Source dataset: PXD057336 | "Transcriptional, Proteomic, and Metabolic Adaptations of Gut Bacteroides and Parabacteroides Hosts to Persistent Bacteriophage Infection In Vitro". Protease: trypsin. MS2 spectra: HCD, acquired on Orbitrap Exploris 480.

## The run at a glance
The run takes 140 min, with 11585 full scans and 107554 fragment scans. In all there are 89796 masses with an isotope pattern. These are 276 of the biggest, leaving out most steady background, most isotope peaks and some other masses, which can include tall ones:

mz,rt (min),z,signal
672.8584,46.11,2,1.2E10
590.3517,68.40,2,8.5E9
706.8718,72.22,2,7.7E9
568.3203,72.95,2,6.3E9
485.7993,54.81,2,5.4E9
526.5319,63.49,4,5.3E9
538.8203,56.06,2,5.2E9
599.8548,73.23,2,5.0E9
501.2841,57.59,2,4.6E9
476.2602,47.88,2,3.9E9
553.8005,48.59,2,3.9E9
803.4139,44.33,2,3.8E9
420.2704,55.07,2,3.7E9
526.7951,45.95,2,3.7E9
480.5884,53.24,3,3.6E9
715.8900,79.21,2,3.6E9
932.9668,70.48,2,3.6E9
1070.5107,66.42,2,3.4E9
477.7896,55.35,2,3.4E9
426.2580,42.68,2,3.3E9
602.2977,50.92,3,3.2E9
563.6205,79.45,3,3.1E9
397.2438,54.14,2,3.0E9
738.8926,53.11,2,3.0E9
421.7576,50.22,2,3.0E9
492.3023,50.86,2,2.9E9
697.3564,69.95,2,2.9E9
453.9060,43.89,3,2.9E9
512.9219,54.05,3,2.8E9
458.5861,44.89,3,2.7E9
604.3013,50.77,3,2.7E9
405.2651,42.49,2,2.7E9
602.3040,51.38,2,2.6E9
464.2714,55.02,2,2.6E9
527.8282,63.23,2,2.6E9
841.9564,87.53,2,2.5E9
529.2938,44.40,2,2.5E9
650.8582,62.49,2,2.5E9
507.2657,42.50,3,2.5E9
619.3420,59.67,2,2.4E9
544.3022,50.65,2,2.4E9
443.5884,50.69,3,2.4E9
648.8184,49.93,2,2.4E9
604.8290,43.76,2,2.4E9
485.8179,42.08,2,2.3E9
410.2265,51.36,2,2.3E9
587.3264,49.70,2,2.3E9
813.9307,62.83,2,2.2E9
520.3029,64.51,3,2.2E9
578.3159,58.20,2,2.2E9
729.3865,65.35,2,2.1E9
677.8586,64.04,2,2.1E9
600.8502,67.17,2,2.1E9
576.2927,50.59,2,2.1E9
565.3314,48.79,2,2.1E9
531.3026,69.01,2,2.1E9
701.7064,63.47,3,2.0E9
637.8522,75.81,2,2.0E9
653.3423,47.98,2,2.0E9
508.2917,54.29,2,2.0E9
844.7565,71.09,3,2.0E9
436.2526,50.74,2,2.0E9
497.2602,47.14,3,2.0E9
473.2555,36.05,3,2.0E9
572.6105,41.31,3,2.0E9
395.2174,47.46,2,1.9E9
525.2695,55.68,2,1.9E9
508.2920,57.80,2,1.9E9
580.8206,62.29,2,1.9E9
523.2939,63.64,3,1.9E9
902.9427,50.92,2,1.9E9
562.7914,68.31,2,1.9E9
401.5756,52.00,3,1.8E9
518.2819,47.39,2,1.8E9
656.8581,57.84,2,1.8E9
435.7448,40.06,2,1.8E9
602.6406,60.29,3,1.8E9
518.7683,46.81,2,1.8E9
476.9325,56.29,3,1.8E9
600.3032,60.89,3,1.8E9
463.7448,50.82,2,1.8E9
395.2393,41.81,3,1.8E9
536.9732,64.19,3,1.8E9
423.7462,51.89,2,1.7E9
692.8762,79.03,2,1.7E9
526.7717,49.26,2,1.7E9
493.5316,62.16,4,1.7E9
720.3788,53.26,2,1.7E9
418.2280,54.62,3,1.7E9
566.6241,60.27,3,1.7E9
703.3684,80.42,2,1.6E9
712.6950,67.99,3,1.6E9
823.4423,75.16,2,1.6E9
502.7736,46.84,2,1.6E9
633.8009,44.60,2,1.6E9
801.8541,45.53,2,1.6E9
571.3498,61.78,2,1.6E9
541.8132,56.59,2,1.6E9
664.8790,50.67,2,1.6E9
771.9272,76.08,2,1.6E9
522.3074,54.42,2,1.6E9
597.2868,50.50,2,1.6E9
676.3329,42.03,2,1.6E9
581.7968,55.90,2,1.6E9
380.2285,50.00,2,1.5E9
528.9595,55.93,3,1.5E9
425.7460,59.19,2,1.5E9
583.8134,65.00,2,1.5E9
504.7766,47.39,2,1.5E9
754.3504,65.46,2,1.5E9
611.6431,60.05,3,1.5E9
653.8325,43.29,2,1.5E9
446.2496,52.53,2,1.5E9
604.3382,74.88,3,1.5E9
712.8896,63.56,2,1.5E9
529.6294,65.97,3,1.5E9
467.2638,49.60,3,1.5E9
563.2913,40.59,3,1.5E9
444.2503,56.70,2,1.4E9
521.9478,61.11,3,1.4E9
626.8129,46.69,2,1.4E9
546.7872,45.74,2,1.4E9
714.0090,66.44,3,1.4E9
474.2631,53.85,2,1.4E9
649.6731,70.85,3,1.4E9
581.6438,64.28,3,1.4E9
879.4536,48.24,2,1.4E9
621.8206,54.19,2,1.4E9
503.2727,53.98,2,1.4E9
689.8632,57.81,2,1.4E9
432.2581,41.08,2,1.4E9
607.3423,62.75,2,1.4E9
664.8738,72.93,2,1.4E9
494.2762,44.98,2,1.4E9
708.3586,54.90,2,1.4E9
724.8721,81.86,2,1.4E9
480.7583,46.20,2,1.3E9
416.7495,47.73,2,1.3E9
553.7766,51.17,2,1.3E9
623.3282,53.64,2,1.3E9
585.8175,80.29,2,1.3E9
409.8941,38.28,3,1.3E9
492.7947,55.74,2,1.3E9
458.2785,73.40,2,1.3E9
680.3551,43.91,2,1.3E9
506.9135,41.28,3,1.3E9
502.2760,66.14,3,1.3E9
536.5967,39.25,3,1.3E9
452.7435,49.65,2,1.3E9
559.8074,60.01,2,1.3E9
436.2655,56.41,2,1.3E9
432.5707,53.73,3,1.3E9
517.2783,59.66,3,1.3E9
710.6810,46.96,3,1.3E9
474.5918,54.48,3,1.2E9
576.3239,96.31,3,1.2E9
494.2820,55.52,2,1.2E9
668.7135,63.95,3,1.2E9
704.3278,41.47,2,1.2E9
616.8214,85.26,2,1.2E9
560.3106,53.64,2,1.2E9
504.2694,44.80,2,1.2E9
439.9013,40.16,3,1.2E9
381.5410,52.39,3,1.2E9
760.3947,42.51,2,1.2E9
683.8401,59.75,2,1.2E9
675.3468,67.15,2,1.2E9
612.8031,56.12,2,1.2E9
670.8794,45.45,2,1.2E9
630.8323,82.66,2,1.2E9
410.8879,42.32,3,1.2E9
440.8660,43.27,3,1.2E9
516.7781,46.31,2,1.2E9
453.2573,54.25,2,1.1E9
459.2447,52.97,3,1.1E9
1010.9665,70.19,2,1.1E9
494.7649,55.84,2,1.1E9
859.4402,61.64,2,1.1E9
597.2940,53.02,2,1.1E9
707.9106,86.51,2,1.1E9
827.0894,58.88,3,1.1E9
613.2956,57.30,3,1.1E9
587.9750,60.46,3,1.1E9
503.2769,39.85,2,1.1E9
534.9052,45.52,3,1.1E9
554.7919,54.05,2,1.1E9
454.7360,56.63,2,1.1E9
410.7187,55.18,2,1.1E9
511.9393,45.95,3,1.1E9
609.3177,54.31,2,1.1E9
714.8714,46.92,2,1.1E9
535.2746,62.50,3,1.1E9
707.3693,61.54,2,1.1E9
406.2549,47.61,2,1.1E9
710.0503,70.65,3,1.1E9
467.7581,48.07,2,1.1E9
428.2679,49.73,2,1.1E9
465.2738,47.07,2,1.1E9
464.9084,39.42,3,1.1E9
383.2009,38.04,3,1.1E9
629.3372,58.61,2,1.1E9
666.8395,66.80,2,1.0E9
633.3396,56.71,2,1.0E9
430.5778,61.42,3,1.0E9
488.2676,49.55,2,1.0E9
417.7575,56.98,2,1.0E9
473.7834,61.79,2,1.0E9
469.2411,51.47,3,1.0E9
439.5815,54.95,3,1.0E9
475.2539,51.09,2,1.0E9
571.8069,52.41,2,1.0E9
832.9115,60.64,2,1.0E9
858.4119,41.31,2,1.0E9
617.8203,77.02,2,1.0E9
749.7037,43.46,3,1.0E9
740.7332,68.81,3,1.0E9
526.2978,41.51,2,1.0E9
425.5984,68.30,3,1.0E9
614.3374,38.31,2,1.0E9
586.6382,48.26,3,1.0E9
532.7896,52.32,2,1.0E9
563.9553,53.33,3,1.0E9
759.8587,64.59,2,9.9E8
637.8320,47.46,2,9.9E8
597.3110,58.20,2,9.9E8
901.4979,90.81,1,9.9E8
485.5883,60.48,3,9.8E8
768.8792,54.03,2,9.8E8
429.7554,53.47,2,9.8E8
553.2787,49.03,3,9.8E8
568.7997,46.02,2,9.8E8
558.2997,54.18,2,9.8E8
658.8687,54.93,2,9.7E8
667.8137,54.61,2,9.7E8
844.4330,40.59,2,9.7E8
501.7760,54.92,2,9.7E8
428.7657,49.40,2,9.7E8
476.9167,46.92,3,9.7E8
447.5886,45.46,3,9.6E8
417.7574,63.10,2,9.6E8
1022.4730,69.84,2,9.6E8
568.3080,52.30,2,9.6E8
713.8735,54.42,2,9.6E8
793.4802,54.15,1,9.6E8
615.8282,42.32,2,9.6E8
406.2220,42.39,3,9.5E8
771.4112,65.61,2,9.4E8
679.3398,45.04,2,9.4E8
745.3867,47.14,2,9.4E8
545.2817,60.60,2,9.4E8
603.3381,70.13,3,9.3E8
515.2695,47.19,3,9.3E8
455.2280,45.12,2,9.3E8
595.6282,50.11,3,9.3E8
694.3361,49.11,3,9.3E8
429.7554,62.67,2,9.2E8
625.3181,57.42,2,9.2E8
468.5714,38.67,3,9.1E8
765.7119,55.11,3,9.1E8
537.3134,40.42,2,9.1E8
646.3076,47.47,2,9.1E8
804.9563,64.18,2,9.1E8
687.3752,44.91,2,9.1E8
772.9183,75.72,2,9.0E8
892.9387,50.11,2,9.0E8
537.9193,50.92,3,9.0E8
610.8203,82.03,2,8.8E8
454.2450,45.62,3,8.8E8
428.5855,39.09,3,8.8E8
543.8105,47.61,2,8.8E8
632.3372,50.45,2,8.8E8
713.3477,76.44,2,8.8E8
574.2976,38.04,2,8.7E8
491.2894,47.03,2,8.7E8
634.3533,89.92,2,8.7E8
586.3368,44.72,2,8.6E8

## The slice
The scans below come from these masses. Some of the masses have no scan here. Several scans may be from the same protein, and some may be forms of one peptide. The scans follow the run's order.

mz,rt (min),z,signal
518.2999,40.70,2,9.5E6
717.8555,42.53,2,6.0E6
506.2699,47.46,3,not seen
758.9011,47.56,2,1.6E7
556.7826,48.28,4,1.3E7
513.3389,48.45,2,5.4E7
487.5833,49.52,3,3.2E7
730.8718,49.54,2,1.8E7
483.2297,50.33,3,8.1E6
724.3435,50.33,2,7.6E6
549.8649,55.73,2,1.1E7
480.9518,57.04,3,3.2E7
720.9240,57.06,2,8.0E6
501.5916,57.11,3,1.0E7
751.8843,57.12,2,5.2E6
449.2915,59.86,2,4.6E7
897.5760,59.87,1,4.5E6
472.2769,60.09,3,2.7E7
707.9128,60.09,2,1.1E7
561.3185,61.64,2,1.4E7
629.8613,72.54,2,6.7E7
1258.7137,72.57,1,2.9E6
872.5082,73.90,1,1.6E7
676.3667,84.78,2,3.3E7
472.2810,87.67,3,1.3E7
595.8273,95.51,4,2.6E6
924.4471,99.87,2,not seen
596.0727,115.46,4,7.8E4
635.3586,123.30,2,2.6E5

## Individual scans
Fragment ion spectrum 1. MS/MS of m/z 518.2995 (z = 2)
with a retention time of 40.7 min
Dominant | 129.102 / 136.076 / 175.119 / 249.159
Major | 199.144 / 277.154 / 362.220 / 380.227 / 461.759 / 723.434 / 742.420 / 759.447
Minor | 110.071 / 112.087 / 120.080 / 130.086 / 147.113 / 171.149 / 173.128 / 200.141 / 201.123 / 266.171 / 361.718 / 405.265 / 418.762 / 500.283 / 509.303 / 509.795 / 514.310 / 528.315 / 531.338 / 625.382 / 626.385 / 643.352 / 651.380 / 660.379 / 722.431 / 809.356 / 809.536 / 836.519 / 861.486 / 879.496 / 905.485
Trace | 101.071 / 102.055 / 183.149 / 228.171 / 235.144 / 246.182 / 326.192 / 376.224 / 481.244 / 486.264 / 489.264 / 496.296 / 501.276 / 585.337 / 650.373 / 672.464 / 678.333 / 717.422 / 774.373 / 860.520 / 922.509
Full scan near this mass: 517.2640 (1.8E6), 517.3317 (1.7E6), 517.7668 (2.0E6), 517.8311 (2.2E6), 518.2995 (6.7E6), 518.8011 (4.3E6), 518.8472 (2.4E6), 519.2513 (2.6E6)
Fragment matches: [(175.12, "y(1) +R"), (531.34, "y(4) +TVR"), (266.17, "y(4)++"), (660.38, "y(5) +E"), (759.45, "y(6) +V"), (380.23, "y(6)++"), (922.51, "y(7) +Y"), (461.76, "y(7)++"), (277.15, "b(2) +LY"), (376.22, "b(3) +V"), (861.49, "b(7)"), (514.31, "y(4)-NH3"), (643.35, "y(5)-NH3"), (742.42, "y(6)-NH3"), (905.49, "y(7)-NH3"), (249.16, "a(2)"), (173.13, "internal-TV-CO"), (201.12, "internal-TV"), (486.26, "internal-ETVR"), (102.06, "Imm-E"), (112.09, "Imm-R-NH3"), (136.08, "Imm-Y")]
Best hit: LYVETVRR - firm, 99%
Protein: Carbamoyl-phosphate synthase (Glutamine-hydrolyzing) large subunit (carB, A0AAQ0LPE1, Bacteroides intestinalis)

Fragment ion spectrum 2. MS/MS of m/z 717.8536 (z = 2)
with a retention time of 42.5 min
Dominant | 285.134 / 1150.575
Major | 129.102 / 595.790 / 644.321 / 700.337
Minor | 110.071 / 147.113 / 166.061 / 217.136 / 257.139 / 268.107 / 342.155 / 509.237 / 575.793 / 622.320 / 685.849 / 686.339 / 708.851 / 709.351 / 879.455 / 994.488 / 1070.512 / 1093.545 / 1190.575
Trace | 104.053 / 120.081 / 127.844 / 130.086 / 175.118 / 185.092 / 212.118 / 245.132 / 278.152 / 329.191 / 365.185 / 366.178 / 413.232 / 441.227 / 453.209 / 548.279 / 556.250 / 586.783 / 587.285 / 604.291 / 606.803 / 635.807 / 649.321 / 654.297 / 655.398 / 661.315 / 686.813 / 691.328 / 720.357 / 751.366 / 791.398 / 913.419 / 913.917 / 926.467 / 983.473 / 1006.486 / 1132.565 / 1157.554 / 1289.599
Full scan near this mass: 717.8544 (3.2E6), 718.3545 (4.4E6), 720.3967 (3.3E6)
Fragment matches: [(147.11, "y(1) +K"), (278.15, "y(2) +M"), (365.19, "y(3) +S"), (509.24, "y(5) +GS"), (622.32, "y(6) +L"), (751.37, "y(7) +E"), (879.46, "y(8) +K"), (994.49, "y(9) +D"), (1093.55, "y(10) +V"), (1150.58, "y(11) +G"), (575.79, "y(11)++"), (644.32, "y(12)++ +H"), (285.13, "b(2) +FH"), (342.16, "b(3) +G"), (441.23, "b(4) +V"), (556.25, "b(5) +D"), (926.47, "b(8) +KEL"), (1157.55, "b(11) +GSS"), (129.10, "y(1)-H2O"), (130.09, "y(1)-NH3"), (1132.57, "y(11)-H2O"), (257.14, "a(2)"), (708.85, "precursor-H2O++"), (104.05, "Imm-M"), (110.07, "Imm-H"), (120.08, "Imm-F"), (709.35, "precursor-H2O++ isotope")]
Best hit: FHGVDKELGSSMK - firm, 99%
Protein: Carbamoyl-phosphate synthase (Glutamine-hydrolyzing) large subunit (carB, A0AAQ0LPE1, Bacteroides intestinalis)

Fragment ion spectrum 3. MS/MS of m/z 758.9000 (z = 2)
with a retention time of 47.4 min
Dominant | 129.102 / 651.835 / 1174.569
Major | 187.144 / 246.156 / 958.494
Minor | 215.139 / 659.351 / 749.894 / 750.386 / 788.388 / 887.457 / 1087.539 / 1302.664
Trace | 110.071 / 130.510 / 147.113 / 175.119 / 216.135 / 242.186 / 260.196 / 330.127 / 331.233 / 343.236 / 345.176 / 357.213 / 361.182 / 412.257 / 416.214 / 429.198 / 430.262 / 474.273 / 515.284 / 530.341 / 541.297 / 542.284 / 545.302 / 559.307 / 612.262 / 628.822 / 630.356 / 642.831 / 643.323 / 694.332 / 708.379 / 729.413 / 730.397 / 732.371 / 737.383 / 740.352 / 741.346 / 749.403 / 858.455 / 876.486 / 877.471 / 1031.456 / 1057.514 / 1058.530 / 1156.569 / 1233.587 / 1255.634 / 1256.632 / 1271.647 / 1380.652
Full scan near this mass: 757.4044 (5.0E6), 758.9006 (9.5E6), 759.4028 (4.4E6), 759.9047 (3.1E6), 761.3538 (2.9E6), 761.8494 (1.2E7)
Fragment matches: [(175.12, "y(1) +R"), (246.16, "y(2) +A"), (361.18, "y(3) +D"), (545.30, "y(5) +AI"), (659.35, "y(6) +N"), (788.39, "y(7) +E"), (887.46, "y(8) +V"), (958.49, "y(9) +A"), (1087.54, "y(10) +E"), (1174.57, "y(11) +S"), (1302.66, "y(12) +K"), (651.84, "y(12)++"), (708.38, "y(13)++ +I"), (215.14, "b(2) +TI"), (343.24, "b(3) +K"), (430.26, "b(4) +S"), (559.31, "b(5) +E"), (729.41, "b(7) +AV"), (858.46, "b(8) +E"), (1271.65, "b(12)"), (642.83, "y(12)-H2O++"), (643.32, "y(12)-NH3++"), (412.26, "b(4)-H2O"), (541.30, "b(5)-H2O"), (542.28, "b(5)-NH3"), (187.14, "a(2)"), (749.89, "precursor-H2O++"), (750.39, "precursor-NH3++"), (216.14, "internal-KS"), (242.19, "internal-IK"), (345.18, "internal-KSE"), (416.21, "internal-KSEA"), (429.20, "internal-EAVE")]
Best hit: TIKSEAVENAIDAR - firm, 99%
Protein: Carbamoyl-phosphate synthase (Glutamine-hydrolyzing) large subunit (carB, A0AAQ0LPE1, Bacteroides intestinalis)

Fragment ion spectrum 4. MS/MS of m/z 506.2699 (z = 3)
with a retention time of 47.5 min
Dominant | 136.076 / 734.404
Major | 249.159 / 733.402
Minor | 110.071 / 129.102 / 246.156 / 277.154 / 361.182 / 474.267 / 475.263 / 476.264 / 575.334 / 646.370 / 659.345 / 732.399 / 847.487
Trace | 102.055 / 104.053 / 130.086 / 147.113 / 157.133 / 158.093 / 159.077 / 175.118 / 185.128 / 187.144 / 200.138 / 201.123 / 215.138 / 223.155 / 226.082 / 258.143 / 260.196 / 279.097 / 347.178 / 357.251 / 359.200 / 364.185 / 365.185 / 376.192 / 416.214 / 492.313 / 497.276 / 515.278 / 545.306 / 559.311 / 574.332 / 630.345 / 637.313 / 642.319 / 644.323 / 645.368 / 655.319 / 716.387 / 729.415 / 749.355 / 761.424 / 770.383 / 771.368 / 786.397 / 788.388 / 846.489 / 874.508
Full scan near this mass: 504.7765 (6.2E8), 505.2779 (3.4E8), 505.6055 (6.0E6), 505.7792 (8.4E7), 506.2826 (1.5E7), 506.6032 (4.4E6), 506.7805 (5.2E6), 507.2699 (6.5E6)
Same neutral mass as scan 3, at another charge and at about the same time. The peaks in common include scan 3's b(5), b(7), y(1), y(2), y(3), y(5), y(6) and y(7).
Fragment matches: [(175.12, "y(1) +R"), (246.16, "y(2) +A"), (361.18, "y(3) +D"), (474.27, "y(4) +I"), (545.31, "y(5) +A"), (659.35, "y(6) +N"), (788.39, "y(7) +E"), (215.14, "b(2) +TI"), (559.31, "b(5) +KSE"), (630.35, "b(6) +A"), (729.42, "b(7) +V"), (158.09, "y(1)-NH3"), (642.32, "y(6)-NH3"), (770.38, "y(7)-H2O"), (771.37, "y(7)-NH3"), (187.14, "a(2)"), (102.06, "Imm-E")]
Best hit: TIKSEAVENAIDAR - firm, 99%
Protein: Carbamoyl-phosphate synthase (Glutamine-hydrolyzing) large subunit (carB, A0AAQ0LPE1, Bacteroides intestinalis)
Apparently also in the isolation window: YLSAVVNSR/2 at m/z 504.78, with b(2) 277.15, b(3) 364.19, y(3) 376.19, y(4) 475.26, y(5) 574.33, y(6) 645.37, y(7) 732.40

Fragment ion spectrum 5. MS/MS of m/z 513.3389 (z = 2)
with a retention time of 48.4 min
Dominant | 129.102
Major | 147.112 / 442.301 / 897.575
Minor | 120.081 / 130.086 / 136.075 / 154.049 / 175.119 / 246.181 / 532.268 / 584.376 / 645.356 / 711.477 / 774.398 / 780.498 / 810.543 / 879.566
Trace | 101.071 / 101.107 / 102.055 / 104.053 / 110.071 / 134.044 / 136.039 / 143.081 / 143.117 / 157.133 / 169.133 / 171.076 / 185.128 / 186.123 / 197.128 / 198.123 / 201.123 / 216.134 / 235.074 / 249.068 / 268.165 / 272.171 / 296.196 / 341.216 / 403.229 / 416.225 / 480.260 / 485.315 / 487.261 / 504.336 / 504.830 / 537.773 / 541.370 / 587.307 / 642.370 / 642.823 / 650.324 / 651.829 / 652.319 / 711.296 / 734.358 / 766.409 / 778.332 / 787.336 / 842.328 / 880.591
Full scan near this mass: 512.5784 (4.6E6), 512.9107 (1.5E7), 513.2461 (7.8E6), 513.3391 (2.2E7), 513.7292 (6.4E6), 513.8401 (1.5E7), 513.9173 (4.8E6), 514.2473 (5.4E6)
Fragment matches: [(147.11, "y(1) +K"), (246.18, "y(2) +V"), (442.30, "y(4) +PV"), (541.37, "y(5) +V"), (711.48, "y(7) +GI"), (810.54, "y(8) +V"), (897.58, "y(9) +S"), (216.13, "b(2) +KS"), (584.38, "b(6)"), (341.22, "b(7)++ +P"), (780.50, "b(8) +V"), (879.57, "b(9) +V"), (129.10, "y(1)-H2O"), (130.09, "y(1)-NH3"), (198.12, "b(2)-H2O"), (101.11, "a(1)"), (504.34, "precursor-H2O++"), (504.83, "precursor-NH3++"), (169.13, "internal-VP-CO"), (197.13, "internal-VP"), (296.20, "internal-VPV")]
Best hit: KSVGIVPVVK - firm, 99%
Protein: Carbamoyl-phosphate synthase (Glutamine-hydrolyzing) large subunit (carB, A0AAQ0LPE1, Bacteroides intestinalis)
Apparently also in the isolation window: SM[Oxidation]EVDGKEIEIDR/3 at m/z 512.91, with y(1) 175.12, b(2) 235.07, y(3) 403.23, y(4) 532.27, y(5) 645.36, y(6) 774.40

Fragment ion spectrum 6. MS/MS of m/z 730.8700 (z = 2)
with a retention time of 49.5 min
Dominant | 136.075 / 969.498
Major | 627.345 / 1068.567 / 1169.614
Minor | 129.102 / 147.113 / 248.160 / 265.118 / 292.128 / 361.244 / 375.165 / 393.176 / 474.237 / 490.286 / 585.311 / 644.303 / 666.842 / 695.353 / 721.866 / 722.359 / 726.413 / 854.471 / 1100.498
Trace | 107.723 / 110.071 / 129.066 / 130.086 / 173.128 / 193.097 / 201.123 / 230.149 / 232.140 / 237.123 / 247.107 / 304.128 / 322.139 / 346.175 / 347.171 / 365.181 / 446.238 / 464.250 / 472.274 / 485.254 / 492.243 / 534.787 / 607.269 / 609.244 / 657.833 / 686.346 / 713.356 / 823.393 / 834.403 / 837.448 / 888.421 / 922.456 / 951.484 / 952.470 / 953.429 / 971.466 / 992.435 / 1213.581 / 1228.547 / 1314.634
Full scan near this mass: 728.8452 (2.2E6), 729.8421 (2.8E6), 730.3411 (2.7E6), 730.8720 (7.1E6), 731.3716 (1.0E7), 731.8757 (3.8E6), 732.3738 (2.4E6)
Fragment matches: [(147.11, "y(1) +K"), (248.16, "y(2) +T"), (361.24, "y(3) +L"), (490.29, "y(4) +E"), (627.35, "y(5) +H"), (726.41, "y(6) +V"), (854.47, "y(7) +Q"), (969.50, "y(8) +D"), (485.25, "y(8)++"), (1068.57, "y(9) +V"), (534.79, "y(9)++"), (1169.61, "y(10) +T"), (585.31, "y(10)++"), (666.84, "y(11)++ +Y"), (695.35, "y(12)++ +G"), (129.07, "b(2) +AG"), (292.13, "b(3) +Y"), (393.18, "b(4) +T"), (492.24, "b(5) +V"), (607.27, "b(6) +D"), (834.40, "b(8) +QV"), (1100.50, "b(10) +HE"), (1213.58, "b(11) +L"), (1314.63, "b(12) +T"), (129.10, "y(1)-H2O"), (130.09, "y(1)-NH3"), (230.15, "y(2)-H2O"), (472.27, "y(4)-H2O"), (837.45, "y(7)-NH3"), (951.48, "y(8)-H2O"), (952.47, "y(8)-NH3"), (657.83, "y(11)-H2O++"), (686.35, "y(12)-H2O++"), (375.17, "b(4)-H2O"), (474.24, "b(5)-H2O"), (365.18, "a(4)"), (464.25, "a(5)"), (721.87, "precursor-H2O++"), (722.36, "precursor-NH3++"), (173.13, "internal-TV-CO"), (201.12, "internal-TV"), (237.12, "internal-YT-CO"), (247.11, "internal-YT-H2O"), (265.12, "internal-YT"), (304.13, "internal-GYT-H2O"), (322.14, "internal-GYT"), (110.07, "Imm-H"), (136.08, "Imm-Y")]
Best hit: AGYTVDQVHELTK - firm, 99%
Protein: Carbamoyl-phosphate synthase (Glutamine-hydrolyzing) large subunit (carB, A0AAQ0LPE1, Bacteroides intestinalis)

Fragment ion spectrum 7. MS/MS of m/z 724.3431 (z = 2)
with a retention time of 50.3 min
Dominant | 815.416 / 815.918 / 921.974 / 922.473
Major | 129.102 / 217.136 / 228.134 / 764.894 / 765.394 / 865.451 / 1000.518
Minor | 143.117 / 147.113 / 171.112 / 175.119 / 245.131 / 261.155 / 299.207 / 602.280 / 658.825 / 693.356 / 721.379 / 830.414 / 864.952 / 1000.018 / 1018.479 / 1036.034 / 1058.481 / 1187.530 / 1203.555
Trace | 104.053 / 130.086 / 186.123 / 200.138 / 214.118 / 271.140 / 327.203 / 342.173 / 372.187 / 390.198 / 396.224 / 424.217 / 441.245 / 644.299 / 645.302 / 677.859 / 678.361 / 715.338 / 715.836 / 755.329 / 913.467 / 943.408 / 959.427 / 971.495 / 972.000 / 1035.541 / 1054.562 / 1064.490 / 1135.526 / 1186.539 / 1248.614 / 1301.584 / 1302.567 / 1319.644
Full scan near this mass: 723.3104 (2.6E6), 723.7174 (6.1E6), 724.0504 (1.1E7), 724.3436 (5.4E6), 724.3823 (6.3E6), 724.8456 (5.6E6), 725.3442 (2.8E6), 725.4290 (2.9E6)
Fragment matches: [(147.11, "y(1) +K"), (261.16, "y(2) +N"), (390.20, "y(3) +E"), (693.36, "y(6) +GFV"), (830.41, "y(7) +H"), (1018.48, "y(9) +GM"), (1203.56, "y(11) +GQ"), (602.28, "y(11)++"), (658.83, "y(12)++ +I"), (245.13, "b(2) +MI"), (755.33, "b(7)"), (959.43, "b(9) +GF"), (1058.48, "b(10) +V"), (1187.53, "b(11) +E"), (1301.58, "b(12) +N"), (129.10, "y(1)-H2O"), (130.09, "y(1)-NH3"), (372.19, "y(3)-H2O"), (1186.54, "y(11)-NH3"), (217.14, "a(2)"), (715.34, "precursor-H2O++"), (715.84, "precursor-NH3++"), (104.05, "Imm-M")]
Best hit: MIGQGMHGFVENK - firm, 99%
Protein: Carbamoyl-phosphate synthase (Glutamine-hydrolyzing) large subunit (carB, A0AAQ0LPE1, Bacteroides intestinalis)
Apparently also in the isolation window: KAIALDC[Carbamidomethyl]TIDEAK/2 at m/z 724.37, with b(2) 200.14, y(9) 1064.49, y(10) 1135.53, y(11) 1248.61, y(12) 1319.64

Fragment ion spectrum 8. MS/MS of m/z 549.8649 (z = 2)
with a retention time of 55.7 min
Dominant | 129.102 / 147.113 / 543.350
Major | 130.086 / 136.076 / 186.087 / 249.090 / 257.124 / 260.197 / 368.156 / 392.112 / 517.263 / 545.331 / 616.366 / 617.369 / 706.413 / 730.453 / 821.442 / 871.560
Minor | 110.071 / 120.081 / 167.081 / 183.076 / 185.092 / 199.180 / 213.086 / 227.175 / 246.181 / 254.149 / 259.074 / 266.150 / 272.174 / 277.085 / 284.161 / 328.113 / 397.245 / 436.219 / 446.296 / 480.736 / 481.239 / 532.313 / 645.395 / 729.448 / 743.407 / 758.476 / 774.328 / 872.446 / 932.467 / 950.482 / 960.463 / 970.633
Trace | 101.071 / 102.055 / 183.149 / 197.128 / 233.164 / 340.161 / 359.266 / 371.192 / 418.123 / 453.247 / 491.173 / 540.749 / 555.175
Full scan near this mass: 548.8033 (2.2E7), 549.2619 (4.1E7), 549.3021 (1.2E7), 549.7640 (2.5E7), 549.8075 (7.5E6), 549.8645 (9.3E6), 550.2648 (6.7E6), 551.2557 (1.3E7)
Fragment matches: [(147.11, "y(1) +K"), (260.20, "y(2) +L"), (532.31, "y(6)"), (645.40, "y(7) +L"), (758.48, "y(8) +L"), (871.56, "y(9) +L"), (970.63, "y(10) +V"), (129.10, "y(1)-H2O"), (130.09, "y(1)-NH3")]
Best hit: KVLLLGSGALK - tentative, 50% / KVLILGSGALK - tentative, 50%
These differ only by I and L, which have the same mass.
Protein: Carbamoyl-phosphate synthase (Glutamine-hydrolyzing) large subunit (carB, A0AAQ0LPE1, Bacteroides intestinalis)
Apparently also in the isolation window: M[Oxidation]EDYPSVLK/2 at m/z 549.26, with b(2) 277.09, y(3) 359.27, b(3) 392.11, y(4) 446.30, y(5) 543.35, b(4) 555.18, y(6) 706.41, y(7) 821.44, y(8) 950.48

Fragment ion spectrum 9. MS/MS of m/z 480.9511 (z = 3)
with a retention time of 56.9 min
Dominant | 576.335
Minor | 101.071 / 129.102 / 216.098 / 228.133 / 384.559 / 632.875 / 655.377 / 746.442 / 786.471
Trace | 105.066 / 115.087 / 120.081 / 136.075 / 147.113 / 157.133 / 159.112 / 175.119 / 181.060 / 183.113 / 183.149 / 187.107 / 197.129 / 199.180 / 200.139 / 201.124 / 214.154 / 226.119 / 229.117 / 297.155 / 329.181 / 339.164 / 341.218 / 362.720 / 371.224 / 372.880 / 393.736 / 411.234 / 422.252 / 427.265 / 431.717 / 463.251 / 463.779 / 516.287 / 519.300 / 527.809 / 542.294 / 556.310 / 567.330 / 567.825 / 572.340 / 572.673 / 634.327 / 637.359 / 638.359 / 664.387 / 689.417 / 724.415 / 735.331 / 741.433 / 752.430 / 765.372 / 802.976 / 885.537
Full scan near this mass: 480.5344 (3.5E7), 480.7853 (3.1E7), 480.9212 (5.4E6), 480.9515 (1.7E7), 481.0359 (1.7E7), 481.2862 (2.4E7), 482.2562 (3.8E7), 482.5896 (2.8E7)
Fragment matches: [(147.11, "y(1) +K"), (463.25, "y(5)"), (576.34, "y(6) +L"), (689.42, "y(7) +I"), (786.47, "y(8) +P"), (393.74, "y(8)++"), (885.54, "y(9) +V"), (664.39, "y(13)++"), (229.12, "b(2) +LD"), (556.31, "b(5) +AQK"), (655.38, "b(6) +V"), (752.43, "b(7) +P"), (129.10, "y(1)-H2O"), (200.14, "y(2)-H2O"), (637.36, "b(6)-H2O"), (638.36, "b(6)-NH3"), (201.12, "a(2)"), (197.13, "internal-VP"), (427.27, "internal-AQKV"), (101.07, "Imm-Q")]
Best hit: LDAQKVPILGTSAK - firm, 99%
Protein: Carbamoyl-phosphate synthase (Glutamine-hydrolyzing) large subunit (carB, A0AAQ0LPE1, Bacteroides intestinalis)

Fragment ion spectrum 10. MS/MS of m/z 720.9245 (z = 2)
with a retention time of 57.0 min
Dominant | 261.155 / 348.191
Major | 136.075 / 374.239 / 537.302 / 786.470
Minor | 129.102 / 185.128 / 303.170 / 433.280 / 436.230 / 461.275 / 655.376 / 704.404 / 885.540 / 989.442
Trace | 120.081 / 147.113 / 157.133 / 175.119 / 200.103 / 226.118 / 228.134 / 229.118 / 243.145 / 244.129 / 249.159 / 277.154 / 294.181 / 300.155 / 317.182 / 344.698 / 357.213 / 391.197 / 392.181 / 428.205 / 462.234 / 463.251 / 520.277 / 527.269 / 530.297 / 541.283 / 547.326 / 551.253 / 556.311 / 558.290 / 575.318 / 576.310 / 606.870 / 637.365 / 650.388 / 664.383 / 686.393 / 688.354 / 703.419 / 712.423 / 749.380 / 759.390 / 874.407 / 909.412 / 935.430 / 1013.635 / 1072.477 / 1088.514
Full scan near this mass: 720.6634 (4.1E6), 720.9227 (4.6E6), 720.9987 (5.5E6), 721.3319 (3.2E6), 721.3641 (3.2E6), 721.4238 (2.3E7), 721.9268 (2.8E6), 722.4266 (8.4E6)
Same neutral mass as scan 9, at another charge and at about the same time. Recurring here: that scan's b(2), b(5), b(6), y(1), y(5), y(8), y(9) and y(13)++.
Fragment matches: [(147.11, "y(1) +K"), (463.25, "y(5)"), (786.47, "y(8) +PIL"), (885.54, "y(9) +V"), (1013.64, "y(10) +K"), (606.87, "y(12)++ +AQ"), (664.38, "y(13)++ +D"), (229.12, "b(2) +LD"), (300.16, "b(3) +A"), (556.31, "b(5) +QK"), (655.38, "b(6) +V"), (129.10, "y(1)-H2O"), (637.37, "b(6)-H2O")]
Best hit: LDAQKVPILGTSAK - firm, 99%
Protein: Carbamoyl-phosphate synthase (Glutamine-hydrolyzing) large subunit (carB, A0AAQ0LPE1, Bacteroides intestinalis)

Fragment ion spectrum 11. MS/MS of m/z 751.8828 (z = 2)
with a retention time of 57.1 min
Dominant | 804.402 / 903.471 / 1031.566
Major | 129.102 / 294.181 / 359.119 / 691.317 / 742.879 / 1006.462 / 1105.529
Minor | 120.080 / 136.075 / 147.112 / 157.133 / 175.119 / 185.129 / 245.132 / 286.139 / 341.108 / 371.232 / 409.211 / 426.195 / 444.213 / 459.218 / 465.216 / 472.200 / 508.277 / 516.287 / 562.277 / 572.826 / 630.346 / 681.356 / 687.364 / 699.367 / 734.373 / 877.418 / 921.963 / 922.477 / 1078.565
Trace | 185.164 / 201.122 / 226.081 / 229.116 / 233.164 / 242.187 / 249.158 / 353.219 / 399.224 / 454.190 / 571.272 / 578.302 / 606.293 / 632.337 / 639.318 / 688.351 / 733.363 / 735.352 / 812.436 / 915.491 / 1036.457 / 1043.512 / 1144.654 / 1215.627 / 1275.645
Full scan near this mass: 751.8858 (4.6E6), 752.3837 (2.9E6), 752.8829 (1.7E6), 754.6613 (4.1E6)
Fragment matches: [(175.12, "y(1) +R"), (562.28, "y(4) +C[Carbamidomethyl]NL"), (691.32, "y(5) +E"), (804.40, "y(6) +I"), (903.47, "y(7) +V"), (1031.57, "y(8) +K"), (516.29, "y(8)++"), (1144.65, "y(9) +I"), (572.83, "y(9)++"), (630.35, "y(10)++ +D"), (687.36, "y(11)++ +N"), (359.12, "b(3) +END"), (472.20, "b(4) +I"), (699.37, "b(6) +KV"), (226.08, "b(2)-H2O"), (341.11, "b(3)-H2O"), (454.19, "b(4)-H2O"), (681.36, "b(6)-H2O"), (742.88, "precursor-H2O++"), (242.19, "internal-IK")]
Best hit: ENDIKVIEC[Carbamidomethyl]NLR - firm, 99%
Protein: Carbamoyl-phosphate synthase (Glutamine-hydrolyzing) large subunit (carB, A0AAQ0LPE1, Bacteroides intestinalis)
Apparently also in the isolation window: IDGIVEGNIQC[Carbamidomethyl]TGK/2 at m/z 752.37, with y(1) 147.11, b(2) 229.12, b(3) 286.14, b(4) 399.22, y(4) 465.22, y(8) 877.42, y(9) 1006.46, y(10) 1105.53

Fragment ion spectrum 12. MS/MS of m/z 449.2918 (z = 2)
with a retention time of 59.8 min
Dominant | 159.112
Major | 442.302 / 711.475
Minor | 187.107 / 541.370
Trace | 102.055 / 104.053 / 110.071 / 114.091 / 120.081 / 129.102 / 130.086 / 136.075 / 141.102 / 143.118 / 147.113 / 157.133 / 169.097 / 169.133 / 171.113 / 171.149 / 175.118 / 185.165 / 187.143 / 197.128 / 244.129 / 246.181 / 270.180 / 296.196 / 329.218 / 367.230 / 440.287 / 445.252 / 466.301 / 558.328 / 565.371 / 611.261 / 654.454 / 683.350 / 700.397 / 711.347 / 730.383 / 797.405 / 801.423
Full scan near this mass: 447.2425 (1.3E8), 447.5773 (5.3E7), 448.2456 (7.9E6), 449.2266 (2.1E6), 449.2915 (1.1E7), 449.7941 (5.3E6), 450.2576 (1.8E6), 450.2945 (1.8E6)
Relative to scan 5, this peptide measures about 128.09 Da lighter. The peaks in common include that scan's y(1), y(2), y(4), y(5) and y(7).
Fragment matches: [(147.11, "y(1) +K"), (246.18, "y(2) +V"), (442.30, "y(4) +PV"), (541.37, "y(5) +V"), (654.45, "y(6) +I"), (711.48, "y(7) +G"), (187.11, "b(2) +SV"), (244.13, "b(3) +G"), (129.10, "y(1)-H2O"), (130.09, "y(1)-NH3"), (169.10, "b(2)-H2O"), (159.11, "a(2)"), (440.29, "precursor-H2O++"), (143.12, "internal-GI-CO"), (169.13, "internal-VP-CO"), (171.11, "internal-GI"), (197.13, "internal-VP"), (270.18, "internal-VGI"), (296.20, "internal-VPV"), (367.23, "internal-GIVP")]
Best hit: SVGIVPVVK - firm, 99%
Protein: Carbamoyl-phosphate synthase (Glutamine-hydrolyzing) large subunit (carB, A0AAQ0LPE1, Bacteroides intestinalis)

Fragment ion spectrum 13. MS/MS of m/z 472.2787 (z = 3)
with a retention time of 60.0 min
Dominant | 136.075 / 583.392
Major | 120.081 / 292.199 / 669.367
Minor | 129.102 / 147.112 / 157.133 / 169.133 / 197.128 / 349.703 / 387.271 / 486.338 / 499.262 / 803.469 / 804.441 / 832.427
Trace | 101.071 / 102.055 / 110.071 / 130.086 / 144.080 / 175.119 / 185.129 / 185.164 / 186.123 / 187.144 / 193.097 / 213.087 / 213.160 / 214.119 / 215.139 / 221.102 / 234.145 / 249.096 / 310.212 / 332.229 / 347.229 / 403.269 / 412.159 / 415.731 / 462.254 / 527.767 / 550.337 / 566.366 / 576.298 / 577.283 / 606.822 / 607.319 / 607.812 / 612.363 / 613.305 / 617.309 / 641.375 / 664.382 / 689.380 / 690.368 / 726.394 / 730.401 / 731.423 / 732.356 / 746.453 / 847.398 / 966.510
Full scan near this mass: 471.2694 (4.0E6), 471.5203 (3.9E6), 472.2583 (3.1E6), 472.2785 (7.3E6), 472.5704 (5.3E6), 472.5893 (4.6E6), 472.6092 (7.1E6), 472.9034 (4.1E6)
Fragment matches: [(175.12, "y(1) +R"), (387.27, "y(3) +IV"), (486.34, "y(4) +V"), (583.39, "y(5) +P"), (292.20, "y(5)++"), (746.45, "y(6) +Y"), (803.47, "y(7) +G"), (499.26, "b(5)"), (669.37, "b(7) +LG"), (832.43, "b(8) +Y"), (566.37, "y(5)-NH3"), (641.38, "a(7)"), (169.13, "internal-PV-CO"), (185.16, "internal-VI-CO"), (197.13, "internal-PV"), (213.16, "internal-VI"), (214.12, "internal-AAA"), (310.21, "internal-PVI"), (102.06, "Imm-E"), (136.08, "Imm-Y")]
Best hit: RAAAELGYPVIVR - firm, 99%
Protein: Carbamoyl-phosphate synthase (Glutamine-hydrolyzing) large subunit (carB, A0AAQ0LPE1, Bacteroides intestinalis)
Apparently also in the isolation window: AIQHYLLNDLSK/3 at m/z 472.26, with y(1) 147.11, b(2) 185.13, y(2) 234.15, y(3) 347.23, y(4) 462.25, y(5) 576.30, b(5) 613.31, y(6) 689.38, b(6) 726.39

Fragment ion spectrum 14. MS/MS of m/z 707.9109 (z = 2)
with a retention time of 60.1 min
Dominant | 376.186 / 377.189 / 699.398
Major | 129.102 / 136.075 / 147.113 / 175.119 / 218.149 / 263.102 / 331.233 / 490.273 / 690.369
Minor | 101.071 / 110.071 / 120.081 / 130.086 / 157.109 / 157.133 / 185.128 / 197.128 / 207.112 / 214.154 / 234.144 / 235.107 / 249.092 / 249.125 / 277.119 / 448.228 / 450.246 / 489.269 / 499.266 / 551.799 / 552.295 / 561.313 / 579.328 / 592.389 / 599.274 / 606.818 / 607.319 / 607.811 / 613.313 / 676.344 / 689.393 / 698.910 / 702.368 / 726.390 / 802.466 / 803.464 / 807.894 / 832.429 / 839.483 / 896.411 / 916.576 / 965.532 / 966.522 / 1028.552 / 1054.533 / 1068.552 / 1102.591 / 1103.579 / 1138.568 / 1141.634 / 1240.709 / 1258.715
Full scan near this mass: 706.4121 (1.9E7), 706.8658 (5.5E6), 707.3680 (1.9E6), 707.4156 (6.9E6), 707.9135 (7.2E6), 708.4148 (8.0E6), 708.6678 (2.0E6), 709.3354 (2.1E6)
Same neutral mass as scan 13, in a different charge state and at about the same time. Shared peaks include scan 13's b(5), b(8) and y(1).
Fragment matches: [(175.12, "y(1) +R"), (1258.72, "y(12)"), (499.27, "b(5)"), (832.43, "b(8) +LGY"), (1028.55, "b(10) +PV"), (1141.63, "b(11) +I"), (1240.71, "b(12) +V"), (157.11, "y(1)-H2O"), (698.91, "precursor-H2O++"), (699.40, "precursor-NH3++"), (136.08, "Imm-Y")]
Best hit: RAAAELGYPVIVR - firm, 99%
Protein: Carbamoyl-phosphate synthase (Glutamine-hydrolyzing) large subunit (carB, A0AAQ0LPE1, Bacteroides intestinalis)
Apparently also in the isolation window: AIQHYLLNDLSK/2 at m/z 707.89, with y(1) 147.11, b(2) 185.13, y(2) 234.14, b(4) 450.25, b(5) 613.31, b(6) 726.39, y(7) 802.47, b(7) 839.48, y(8) 965.53, b(9) 1068.55, y(9) 1102.59

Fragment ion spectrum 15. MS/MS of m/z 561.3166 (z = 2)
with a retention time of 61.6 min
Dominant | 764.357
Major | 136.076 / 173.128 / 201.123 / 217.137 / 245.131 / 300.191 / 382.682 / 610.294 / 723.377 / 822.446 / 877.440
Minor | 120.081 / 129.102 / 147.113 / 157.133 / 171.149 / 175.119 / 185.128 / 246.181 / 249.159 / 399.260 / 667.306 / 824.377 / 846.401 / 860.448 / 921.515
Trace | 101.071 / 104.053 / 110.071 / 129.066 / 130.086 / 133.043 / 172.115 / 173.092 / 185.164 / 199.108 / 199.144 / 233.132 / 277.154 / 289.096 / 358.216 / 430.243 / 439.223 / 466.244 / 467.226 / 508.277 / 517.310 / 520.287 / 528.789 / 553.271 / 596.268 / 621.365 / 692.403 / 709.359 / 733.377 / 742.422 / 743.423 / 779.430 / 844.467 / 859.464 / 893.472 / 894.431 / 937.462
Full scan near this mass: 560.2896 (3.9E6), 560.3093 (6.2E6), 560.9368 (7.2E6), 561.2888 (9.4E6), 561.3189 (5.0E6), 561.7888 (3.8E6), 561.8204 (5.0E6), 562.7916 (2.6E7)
Fragment matches: [(175.12, "y(1) +R"), (466.24, "y(4) +GAY"), (553.27, "y(5) +S"), (610.29, "y(6) +G"), (723.38, "y(7) +L"), (822.45, "y(8) +V"), (921.52, "y(9) +V"), (201.12, "b(2) +SI"), (300.19, "b(3) +V"), (399.26, "b(4) +V"), (173.13, "a(2)"), (136.08, "Imm-Y")]
Best hit: SIVVLGSGAYR - firm, 99%
Protein: Carbamoyl-phosphate synthase (Glutamine-hydrolyzing) large subunit (carB, A0AAQ0LPE1, Bacteroides intestinalis)
Apparently also in the isolation window: AGC[Carbamidomethyl]VNNATNSAIFDVK/3 at m/z 560.94, with b(2) 129.07, y(1) 147.11, y(2) 246.18, b(3) 289.10, y(4) 508.28, y(7) 779.43, y(8) 893.47

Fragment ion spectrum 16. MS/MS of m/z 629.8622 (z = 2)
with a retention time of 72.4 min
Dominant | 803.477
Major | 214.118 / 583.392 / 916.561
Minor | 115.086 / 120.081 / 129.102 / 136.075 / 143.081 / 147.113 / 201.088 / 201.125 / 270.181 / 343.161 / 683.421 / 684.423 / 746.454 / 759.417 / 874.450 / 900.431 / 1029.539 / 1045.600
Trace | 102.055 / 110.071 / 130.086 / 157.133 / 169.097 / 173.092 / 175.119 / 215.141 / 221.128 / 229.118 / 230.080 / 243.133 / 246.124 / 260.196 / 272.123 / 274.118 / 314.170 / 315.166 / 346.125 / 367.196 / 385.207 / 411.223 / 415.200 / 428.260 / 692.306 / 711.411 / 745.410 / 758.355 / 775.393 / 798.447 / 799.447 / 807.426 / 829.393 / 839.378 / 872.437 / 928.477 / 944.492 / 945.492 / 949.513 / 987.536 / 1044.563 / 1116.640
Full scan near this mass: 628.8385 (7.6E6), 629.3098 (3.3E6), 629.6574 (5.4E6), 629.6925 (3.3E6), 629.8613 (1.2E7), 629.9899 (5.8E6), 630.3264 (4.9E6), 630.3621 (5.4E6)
Against scan 13, the neutral mass is about 156.10 Da lighter. The peaks in common include scan 13's y(1), y(5), y(6) and y(7). Shifted by that mass: scan 13's b(5) to 343.16 (b(4) here).
Fragment matches: [(175.12, "y(1) +R"), (583.39, "y(5)"), (746.45, "y(6) +Y"), (803.48, "y(7) +G"), (916.56, "y(8) +L"), (1045.60, "y(9) +E"), (1116.64, "y(10) +A"), (143.08, "b(2) +AA"), (214.12, "b(3) +A"), (343.16, "b(4) +E"), (115.09, "a(2)"), (315.17, "a(4)"), (173.09, "internal-AE-CO"), (201.09, "internal-AE"), (215.14, "internal-EL-CO"), (243.13, "internal-EL"), (272.12, "internal-AAE"), (314.17, "internal-AEL"), (385.21, "internal-AAEL"), (102.06, "Imm-E"), (136.08, "Imm-Y")]
Best hit: AAAELGYPVIVR - firm, 99%
Protein: Carbamoyl-phosphate synthase (Glutamine-hydrolyzing) large subunit (carB, A0AAQ0LPE1, Bacteroides intestinalis)
Apparently also in the isolation window: SWDRVNAALENEEIIK/3 at m/z 629.66, with y(1) 147.11, y(2) 260.20, b(2) 274.12, y(6) 745.41, b(6) 758.36, b(7) 829.39, y(7) 874.45, b(8) 900.43, y(8) 987.54

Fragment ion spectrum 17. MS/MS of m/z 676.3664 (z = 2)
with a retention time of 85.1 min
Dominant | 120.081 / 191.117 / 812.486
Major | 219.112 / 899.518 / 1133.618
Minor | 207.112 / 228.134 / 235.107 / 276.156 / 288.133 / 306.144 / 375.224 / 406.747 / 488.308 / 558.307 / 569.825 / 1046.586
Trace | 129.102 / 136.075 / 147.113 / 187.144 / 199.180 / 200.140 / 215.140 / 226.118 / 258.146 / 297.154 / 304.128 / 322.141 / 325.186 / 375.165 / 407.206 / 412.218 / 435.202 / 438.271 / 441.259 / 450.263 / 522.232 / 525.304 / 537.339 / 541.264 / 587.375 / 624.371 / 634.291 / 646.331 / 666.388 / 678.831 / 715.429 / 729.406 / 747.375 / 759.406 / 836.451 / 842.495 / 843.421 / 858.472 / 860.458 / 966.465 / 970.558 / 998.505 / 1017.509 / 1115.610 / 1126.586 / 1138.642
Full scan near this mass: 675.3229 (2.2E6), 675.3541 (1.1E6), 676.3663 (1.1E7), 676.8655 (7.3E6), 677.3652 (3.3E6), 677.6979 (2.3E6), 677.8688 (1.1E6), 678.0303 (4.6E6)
Fragment matches: [(147.11, "y(1) +K"), (276.16, "y(2) +E"), (375.22, "y(3) +V"), (488.31, "y(4) +L"), (587.38, "y(5) +V"), (715.43, "y(6) +Q"), (812.49, "y(7) +P"), (406.75, "y(7)++"), (899.52, "y(8) +S"), (450.26, "y(8)++"), (1046.59, "y(9) +F"), (1133.62, "y(10) +S"), (219.11, "b(2) +AF"), (306.14, "b(3) +S"), (129.10, "y(1)-H2O"), (258.15, "y(2)-H2O"), (441.26, "y(8)-H2O++"), (1115.61, "y(10)-H2O"), (558.31, "y(10)-H2O++"), (288.13, "b(3)-H2O"), (435.20, "b(4)-H2O"), (522.23, "b(5)-H2O"), (191.12, "a(2)"), (200.14, "internal-QV-CO"), (207.11, "internal-FS-CO"), (226.12, "internal-PQ"), (228.13, "internal-QV"), (235.11, "internal-FS"), (304.13, "internal-SFS-H2O"), (322.14, "internal-SFS"), (325.19, "internal-PQV"), (412.22, "internal-SPQV"), (438.27, "internal-PQVL"), (537.34, "internal-PQVLV"), (120.08, "Imm-F")]
Best hit: AFSFSPQVLVEK - firm, 99%
Protein: Carbamoyl-phosphate synthase (Glutamine-hydrolyzing) large subunit (carB, A0AAQ0LPE1, Bacteroides intestinalis)
Apparently also in the isolation window: ITPAQLEAAITPK/2 at m/z 676.89, with b(2) 215.14, b(6) 624.37, y(8) 842.50, y(9) 970.56, y(11) 1138.64

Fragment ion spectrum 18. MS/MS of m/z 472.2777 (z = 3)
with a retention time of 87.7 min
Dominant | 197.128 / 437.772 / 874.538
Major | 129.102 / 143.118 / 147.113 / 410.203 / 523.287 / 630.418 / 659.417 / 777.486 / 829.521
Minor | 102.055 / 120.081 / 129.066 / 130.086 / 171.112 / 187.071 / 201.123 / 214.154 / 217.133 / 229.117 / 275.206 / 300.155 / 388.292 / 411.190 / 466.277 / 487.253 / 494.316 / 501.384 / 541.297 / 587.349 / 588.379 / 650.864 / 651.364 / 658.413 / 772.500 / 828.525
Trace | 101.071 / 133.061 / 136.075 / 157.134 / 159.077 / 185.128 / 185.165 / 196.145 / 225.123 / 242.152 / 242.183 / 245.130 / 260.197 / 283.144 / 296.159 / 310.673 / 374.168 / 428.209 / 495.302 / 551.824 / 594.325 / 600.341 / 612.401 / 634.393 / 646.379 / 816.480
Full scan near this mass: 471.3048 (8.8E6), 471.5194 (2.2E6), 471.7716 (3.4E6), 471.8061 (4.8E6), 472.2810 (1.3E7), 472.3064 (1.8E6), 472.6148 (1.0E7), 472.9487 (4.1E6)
Fragment matches: [(147.11, "y(1) +K"), (275.21, "y(2) +K"), (388.29, "y(3) +L"), (501.38, "y(4) +L"), (630.42, "y(5) +E"), (777.49, "y(6) +F"), (874.54, "y(7) +P"), (437.77, "y(7)++"), (494.32, "y(8)++ +L"), (551.82, "y(9)++ +D"), (587.35, "y(10)++ +A"), (242.15, "b(2) +QI"), (428.21, "b(4) +AD"), (541.30, "b(5) +L"), (129.10, "y(1)-H2O"), (130.09, "y(1)-NH3"), (612.40, "y(5)-H2O"), (225.12, "b(2)-NH3"), (296.16, "b(3)-NH3"), (410.20, "b(4)-H2O"), (411.19, "b(4)-NH3"), (523.29, "b(5)-H2O"), (101.07, "a(1)"), (214.15, "a(2)"), (466.28, "precursor-H2O+++"), (157.13, "internal-IA-CO"), (159.08, "internal-AD-CO"), (185.13, "internal-IA"), (187.07, "internal-AD"), (201.12, "internal-DL-CO"), (217.13, "internal-PF-CO"), (229.12, "internal-DL"), (245.13, "internal-PF"), (300.16, "internal-IAD"), (374.17, "internal-PFE"), (487.25, "internal-LPFE"), (600.34, "internal-PFELL"), (102.06, "Imm-E"), (120.08, "Imm-F")]
Best hit: QIADLPFELLKK - good, 90%
Protein: Carbamoyl-phosphate synthase (Glutamine-hydrolyzing) large subunit (carB, A0AAQ0LPE1, Bacteroides intestinalis)

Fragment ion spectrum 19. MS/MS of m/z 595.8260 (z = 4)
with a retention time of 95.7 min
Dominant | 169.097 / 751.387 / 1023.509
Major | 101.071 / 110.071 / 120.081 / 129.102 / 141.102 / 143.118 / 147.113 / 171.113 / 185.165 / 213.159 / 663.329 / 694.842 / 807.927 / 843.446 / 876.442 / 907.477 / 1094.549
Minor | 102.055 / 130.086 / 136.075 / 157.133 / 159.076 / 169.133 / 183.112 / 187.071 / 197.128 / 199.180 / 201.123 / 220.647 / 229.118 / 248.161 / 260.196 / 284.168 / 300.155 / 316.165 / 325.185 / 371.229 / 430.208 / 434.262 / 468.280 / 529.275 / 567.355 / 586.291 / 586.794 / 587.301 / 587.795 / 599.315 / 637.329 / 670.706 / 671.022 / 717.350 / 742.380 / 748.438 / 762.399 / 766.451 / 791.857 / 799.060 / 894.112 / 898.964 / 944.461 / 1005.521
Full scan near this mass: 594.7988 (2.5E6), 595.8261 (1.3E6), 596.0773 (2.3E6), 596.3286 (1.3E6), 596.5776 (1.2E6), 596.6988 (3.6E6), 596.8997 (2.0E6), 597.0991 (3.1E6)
Fragment matches: [(147.11, "y(1) +K"), (284.17, "y(2) +H"), (637.33, "y(10)++"), (694.84, "y(11)++ +D"), (751.39, "y(12)++ +I"), (807.93, "y(13)++ +I"), (843.45, "y(14)++ +A"), (907.48, "y(15)++ +Q"), (213.16, "b(2) +VL"), (371.23, "b(4) +GT"), (468.28, "b(5) +P"), (567.36, "b(6) +V"), (766.45, "b(8) +QA"), (129.10, "y(1)-H2O"), (130.09, "y(1)-NH3"), (742.38, "y(12)-H2O++"), (898.96, "y(15)-NH3++"), (748.44, "b(8)-H2O"), (185.17, "a(2)"), (325.19, "internal-PVQ"), (101.07, "Imm-Q"), (102.06, "Imm-E"), (110.07, "Imm-H"), (120.08, "Imm-F")]
Best hit: VLGTPVQAIIDTEDREIFVHK - firm, 99%
Protein: Carbamoyl-phosphate synthase (Glutamine-hydrolyzing) large subunit (carB, A0AAQ0LPE1, Bacteroides intestinalis)

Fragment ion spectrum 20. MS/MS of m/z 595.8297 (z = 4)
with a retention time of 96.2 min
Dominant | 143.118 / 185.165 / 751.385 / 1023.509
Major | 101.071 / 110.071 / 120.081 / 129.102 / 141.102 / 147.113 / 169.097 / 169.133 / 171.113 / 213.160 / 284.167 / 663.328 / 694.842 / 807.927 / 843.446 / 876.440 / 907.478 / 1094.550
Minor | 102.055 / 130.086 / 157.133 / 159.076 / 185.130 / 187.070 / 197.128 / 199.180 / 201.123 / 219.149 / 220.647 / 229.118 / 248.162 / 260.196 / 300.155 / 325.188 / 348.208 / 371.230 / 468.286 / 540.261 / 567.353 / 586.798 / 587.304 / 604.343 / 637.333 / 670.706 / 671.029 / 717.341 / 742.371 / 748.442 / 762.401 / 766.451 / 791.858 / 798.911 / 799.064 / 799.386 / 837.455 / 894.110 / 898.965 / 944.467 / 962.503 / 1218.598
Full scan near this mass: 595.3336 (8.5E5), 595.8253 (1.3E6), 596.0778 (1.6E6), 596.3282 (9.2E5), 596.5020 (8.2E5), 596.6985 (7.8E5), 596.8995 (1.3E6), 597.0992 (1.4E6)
The same precursor as scan 19. The peaks in common include that scan's y(1), y(2), y(10)++, y(11)++, y(12)++, y(13)++, y(14)++ and y(15)++.
Fragment matches: [(147.11, "y(1) +K"), (284.17, "y(2) +H"), (586.80, "y(9)++"), (637.33, "y(10)++ +T"), (694.84, "y(11)++ +D"), (751.39, "y(12)++ +I"), (807.93, "y(13)++ +I"), (843.45, "y(14)++ +A"), (907.48, "y(15)++ +Q"), (670.71, "y(17)+++ +PV"), (213.16, "b(2) +VL"), (371.23, "b(4) +GT"), (468.29, "b(5) +P"), (567.35, "b(6) +V"), (766.45, "b(8) +QA"), (129.10, "y(1)-H2O"), (130.09, "y(1)-NH3"), (742.37, "y(12)-H2O++"), (798.91, "y(13)-H2O++"), (898.97, "y(15)-NH3++"), (748.44, "b(8)-H2O"), (185.17, "a(2)"), (143.12, "internal-LG-CO"), (159.08, "internal-GT"), (169.13, "internal-PV-CO"), (171.11, "internal-LG"), (197.13, "internal-PV"), (201.12, "internal-ID-CO"), (229.12, "internal-ID"), (325.19, "internal-PVQ"), (101.07, "Imm-Q"), (102.06, "Imm-E"), (110.07, "Imm-H"), (120.08, "Imm-F"), (587.30, "y(9)++ isotope")]
Best hit: VLGTPVQAIIDTEDREIFVHK - firm, 99%
Protein: Carbamoyl-phosphate synthase (Glutamine-hydrolyzing) large subunit (carB, A0AAQ0LPE1, Bacteroides intestinalis)

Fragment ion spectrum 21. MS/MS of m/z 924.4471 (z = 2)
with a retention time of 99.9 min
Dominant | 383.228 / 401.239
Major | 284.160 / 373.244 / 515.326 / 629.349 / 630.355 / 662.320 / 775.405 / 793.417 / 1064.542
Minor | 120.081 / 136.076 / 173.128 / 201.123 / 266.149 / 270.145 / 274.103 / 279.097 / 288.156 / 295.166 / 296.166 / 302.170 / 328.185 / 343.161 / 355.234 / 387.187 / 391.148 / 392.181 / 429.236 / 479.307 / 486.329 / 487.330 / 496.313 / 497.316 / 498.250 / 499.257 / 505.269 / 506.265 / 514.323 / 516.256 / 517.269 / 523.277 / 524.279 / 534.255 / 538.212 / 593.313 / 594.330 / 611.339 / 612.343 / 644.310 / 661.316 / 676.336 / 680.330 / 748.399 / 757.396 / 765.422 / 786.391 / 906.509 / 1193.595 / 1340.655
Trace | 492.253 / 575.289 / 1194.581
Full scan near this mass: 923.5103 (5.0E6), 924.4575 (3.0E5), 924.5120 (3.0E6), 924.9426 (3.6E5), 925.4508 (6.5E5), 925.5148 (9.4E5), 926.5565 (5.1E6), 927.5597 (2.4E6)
Fragment matches: [(1064.54, "y(9)"), (1193.60, "y(10) +E"), (1340.66, "y(11) +F"), (662.32, "y(11)-NH3++"), (343.16, "b(4)-H2O"), (120.08, "Imm-F"), (136.08, "Imm-Y")]
Best hit: TTSAFFEPALDYVVC[Carbamidomethyl]K - tentative, 60%
Protein: Carbamoyl-phosphate synthase (Glutamine-hydrolyzing) large subunit (carB, A0AAQ0LPE1, Bacteroides intestinalis), if the peptide is right

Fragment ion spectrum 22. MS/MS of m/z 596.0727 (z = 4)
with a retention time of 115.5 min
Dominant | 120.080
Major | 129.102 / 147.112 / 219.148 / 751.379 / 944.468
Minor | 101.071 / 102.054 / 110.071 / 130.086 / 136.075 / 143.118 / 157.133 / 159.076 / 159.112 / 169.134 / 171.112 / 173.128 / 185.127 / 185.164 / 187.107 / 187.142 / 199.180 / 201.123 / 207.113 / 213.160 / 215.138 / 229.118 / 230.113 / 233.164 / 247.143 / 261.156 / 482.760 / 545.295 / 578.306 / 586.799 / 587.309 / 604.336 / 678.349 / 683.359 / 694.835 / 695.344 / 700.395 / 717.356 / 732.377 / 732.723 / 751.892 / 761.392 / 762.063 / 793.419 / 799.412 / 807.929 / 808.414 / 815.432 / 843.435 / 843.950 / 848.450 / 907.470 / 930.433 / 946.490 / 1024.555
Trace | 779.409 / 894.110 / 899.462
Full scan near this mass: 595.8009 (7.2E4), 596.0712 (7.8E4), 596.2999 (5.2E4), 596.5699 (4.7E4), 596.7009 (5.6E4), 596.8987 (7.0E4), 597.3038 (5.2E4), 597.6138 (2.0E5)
Fragment matches: nothing assigned
Best hit: no confident match

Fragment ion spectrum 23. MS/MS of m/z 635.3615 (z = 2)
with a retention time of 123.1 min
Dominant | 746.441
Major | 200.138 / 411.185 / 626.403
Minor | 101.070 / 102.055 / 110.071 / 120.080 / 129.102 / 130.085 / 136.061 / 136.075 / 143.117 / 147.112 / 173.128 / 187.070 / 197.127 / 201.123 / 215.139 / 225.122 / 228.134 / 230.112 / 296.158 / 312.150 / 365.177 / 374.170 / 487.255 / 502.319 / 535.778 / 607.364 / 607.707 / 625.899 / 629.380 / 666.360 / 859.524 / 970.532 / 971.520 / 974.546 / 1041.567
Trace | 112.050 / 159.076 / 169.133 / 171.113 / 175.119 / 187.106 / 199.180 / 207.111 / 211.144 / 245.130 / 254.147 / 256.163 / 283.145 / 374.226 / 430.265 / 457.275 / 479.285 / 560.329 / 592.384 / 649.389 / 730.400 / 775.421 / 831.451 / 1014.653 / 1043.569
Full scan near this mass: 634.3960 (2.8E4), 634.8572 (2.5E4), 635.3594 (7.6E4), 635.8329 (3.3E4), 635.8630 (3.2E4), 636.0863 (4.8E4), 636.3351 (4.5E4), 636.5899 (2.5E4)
Fragment matches: [(147.11, "y(1) +K"), (502.32, "y(4) +ELL"), (649.39, "y(5) +F"), (746.44, "y(6) +P"), (859.52, "y(7) +L"), (430.27, "y(7)++"), (974.55, "y(8) +D"), (225.12, "b(2) +[Gln->pyro-Glu]-QI"), (296.16, "b(3) +A"), (411.19, "b(4) +D"), (129.10, "y(1)-H2O"), (130.09, "y(1)-NH3"), (207.11, "b(2)-H2O"), (197.13, "a(2)"), (374.17, "internal-PFE"), (487.26, "internal-LPFE"), (101.07, "Imm-Q"), (102.06, "Imm-E"), (120.08, "Imm-F")]
Best hit: [Gln->pyro-Glu]-QIADLPFELLK - good, 90%
Protein: Carbamoyl-phosphate synthase (Glutamine-hydrolyzing) large subunit (carB, A0AAQ0LPE1, Bacteroides intestinalis)

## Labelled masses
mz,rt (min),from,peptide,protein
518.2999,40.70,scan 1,LYVETVRR,carB
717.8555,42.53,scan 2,FHGVDKELGSSMK,carB
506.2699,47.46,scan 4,TIKSEAVENAIDAR,carB
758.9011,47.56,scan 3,TIKSEAVENAIDAR,carB
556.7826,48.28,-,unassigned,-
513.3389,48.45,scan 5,KSVGIVPVVK,carB
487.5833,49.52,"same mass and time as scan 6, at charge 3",AGYTVDQVHELTK,carB
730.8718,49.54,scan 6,AGYTVDQVHELTK,carB
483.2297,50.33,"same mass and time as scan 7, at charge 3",MIGQGMHGFVENK,carB
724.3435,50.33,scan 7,MIGQGMHGFVENK,carB
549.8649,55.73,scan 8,KVLLLGSGALK (I or L uncertain),carB
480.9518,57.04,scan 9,LDAQKVPILGTSAK,carB
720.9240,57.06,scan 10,LDAQKVPILGTSAK,carB
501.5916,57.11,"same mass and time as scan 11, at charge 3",ENDIKVIEC[Carbamidomethyl]NLR,carB
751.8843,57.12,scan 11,ENDIKVIEC[Carbamidomethyl]NLR,carB
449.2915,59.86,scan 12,SVGIVPVVK,carB
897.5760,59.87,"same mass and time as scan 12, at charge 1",SVGIVPVVK,carB
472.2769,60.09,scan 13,RAAAELGYPVIVR,carB
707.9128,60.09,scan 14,RAAAELGYPVIVR,carB
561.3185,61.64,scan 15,SIVVLGSGAYR,carB
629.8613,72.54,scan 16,AAAELGYPVIVR,carB
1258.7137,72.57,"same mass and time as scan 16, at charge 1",AAAELGYPVIVR,carB
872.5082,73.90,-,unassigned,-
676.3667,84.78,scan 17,AFSFSPQVLVEK,carB
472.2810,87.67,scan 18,QIADLPFELLKK,carB
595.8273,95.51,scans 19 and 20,VLGTPVQAIIDTEDREIFVHK,carB
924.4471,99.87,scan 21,TTSAFFEPALDYVVC[Carbamidomethyl]K (uncertain),"carB, if the peptide is right"
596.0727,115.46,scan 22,unassigned,-
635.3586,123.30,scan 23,[Gln->pyro-Glu]-QIADLPFELLK,carB

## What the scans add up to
- Scans 1, 2, 3, 4, 5, 6, 7, 8, 9, 10, 11, 12, 13, 14, 15, 16, 17, 18, 19, 20 and 23: 17 peptides of Carbamoyl-phosphate synthase (Glutamine-hydrolyzing) large subunit (carB, A0AAQ0LPE1, Bacteroides intestinalis). These scans cover residues 8-18, 114-134, 142-168, 194-205, 362-374, 396-408, 436-448, 476-487, 520-529, 564-574, 657-670, 804-811 and 837-848 of its 1077 residues. Scan 21 may belong here too.